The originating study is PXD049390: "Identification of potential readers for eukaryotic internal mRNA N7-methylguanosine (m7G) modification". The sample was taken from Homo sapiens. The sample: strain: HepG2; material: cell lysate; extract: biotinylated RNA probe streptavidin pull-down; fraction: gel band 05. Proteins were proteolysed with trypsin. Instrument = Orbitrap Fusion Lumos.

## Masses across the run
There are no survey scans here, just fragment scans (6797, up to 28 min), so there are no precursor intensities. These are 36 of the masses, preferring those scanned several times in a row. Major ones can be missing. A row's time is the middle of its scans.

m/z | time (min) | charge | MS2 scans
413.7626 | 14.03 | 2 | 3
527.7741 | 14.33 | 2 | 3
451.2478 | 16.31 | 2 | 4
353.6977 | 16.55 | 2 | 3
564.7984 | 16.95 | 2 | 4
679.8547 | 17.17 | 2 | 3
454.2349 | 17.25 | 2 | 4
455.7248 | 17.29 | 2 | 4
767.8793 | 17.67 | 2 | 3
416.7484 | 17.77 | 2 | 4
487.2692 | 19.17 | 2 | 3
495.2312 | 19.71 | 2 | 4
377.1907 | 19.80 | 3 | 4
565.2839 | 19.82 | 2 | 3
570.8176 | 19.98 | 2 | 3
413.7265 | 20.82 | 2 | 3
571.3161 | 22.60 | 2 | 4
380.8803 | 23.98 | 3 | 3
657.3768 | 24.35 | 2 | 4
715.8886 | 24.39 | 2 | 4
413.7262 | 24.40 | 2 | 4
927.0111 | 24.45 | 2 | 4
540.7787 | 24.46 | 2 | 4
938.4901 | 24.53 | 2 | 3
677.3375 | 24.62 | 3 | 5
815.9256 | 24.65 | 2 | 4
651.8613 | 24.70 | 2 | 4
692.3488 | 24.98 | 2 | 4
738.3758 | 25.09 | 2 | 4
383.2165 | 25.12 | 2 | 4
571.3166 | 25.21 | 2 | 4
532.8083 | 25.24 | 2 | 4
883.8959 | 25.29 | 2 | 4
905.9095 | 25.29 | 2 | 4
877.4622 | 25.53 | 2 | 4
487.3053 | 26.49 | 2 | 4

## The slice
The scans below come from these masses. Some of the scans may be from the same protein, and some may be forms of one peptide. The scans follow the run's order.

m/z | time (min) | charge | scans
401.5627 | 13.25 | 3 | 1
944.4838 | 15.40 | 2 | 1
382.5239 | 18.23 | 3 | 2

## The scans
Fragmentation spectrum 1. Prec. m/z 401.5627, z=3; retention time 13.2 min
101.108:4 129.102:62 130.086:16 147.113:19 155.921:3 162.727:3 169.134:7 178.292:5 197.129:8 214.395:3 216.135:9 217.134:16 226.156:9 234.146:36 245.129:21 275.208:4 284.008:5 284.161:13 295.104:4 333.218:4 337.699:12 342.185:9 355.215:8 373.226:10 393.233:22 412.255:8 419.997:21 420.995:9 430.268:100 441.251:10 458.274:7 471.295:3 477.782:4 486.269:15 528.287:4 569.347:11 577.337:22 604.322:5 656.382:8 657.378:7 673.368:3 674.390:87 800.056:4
What each peak is: -
Candidate: none found

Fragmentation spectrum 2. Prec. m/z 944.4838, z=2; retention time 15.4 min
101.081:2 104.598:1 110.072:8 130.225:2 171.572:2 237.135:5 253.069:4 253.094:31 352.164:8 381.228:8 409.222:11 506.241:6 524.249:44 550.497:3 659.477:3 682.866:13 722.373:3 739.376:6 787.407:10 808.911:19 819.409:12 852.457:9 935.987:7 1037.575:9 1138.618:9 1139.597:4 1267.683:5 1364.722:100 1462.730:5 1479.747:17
What each peak is:
m/z 739.376: y6+
m/z 852.457: y7+
m/z 1037.575: y9+
m/z 1138.618: y10+
m/z 1267.683: y11+
m/z 1364.722: y12+
m/z 682.866: y12++
m/z 1479.747: y13+
m/z 808.911: y14++
m/z 409.222: b4+
m/z 524.249: b5+
m/z 1462.730: y13-NH3+
m/z 506.241: b5-H2O+
m/z 381.228: a4+
m/z 935.987: precursor-NH3++
m/z 237.135: int VH
m/z 253.094: int HD
m/z 352.164: int VHD
m/z 110.072: H immonium
Candidate: ATVHDPETGKLTTAQYR, 0.99
Protein: Isoform 2 of Prolyl 4-hydroxylase subunit alpha-1 (P4HA1, P13674-2) (or a close relative)

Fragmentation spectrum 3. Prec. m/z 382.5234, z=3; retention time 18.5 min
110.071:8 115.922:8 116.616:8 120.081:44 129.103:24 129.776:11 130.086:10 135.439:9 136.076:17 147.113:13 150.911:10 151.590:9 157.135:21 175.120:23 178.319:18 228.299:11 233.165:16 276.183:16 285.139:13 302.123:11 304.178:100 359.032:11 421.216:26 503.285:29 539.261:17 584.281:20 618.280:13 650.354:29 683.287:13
What each peak is: -
Candidate: no confident match

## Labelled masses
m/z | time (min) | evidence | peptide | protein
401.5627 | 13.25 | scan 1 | no label | -
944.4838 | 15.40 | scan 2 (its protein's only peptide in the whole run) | ATVHDPETGKLTTAQYR | P4HA1 (or a close relative) (rests on one peptide)
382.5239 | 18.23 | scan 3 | no label | -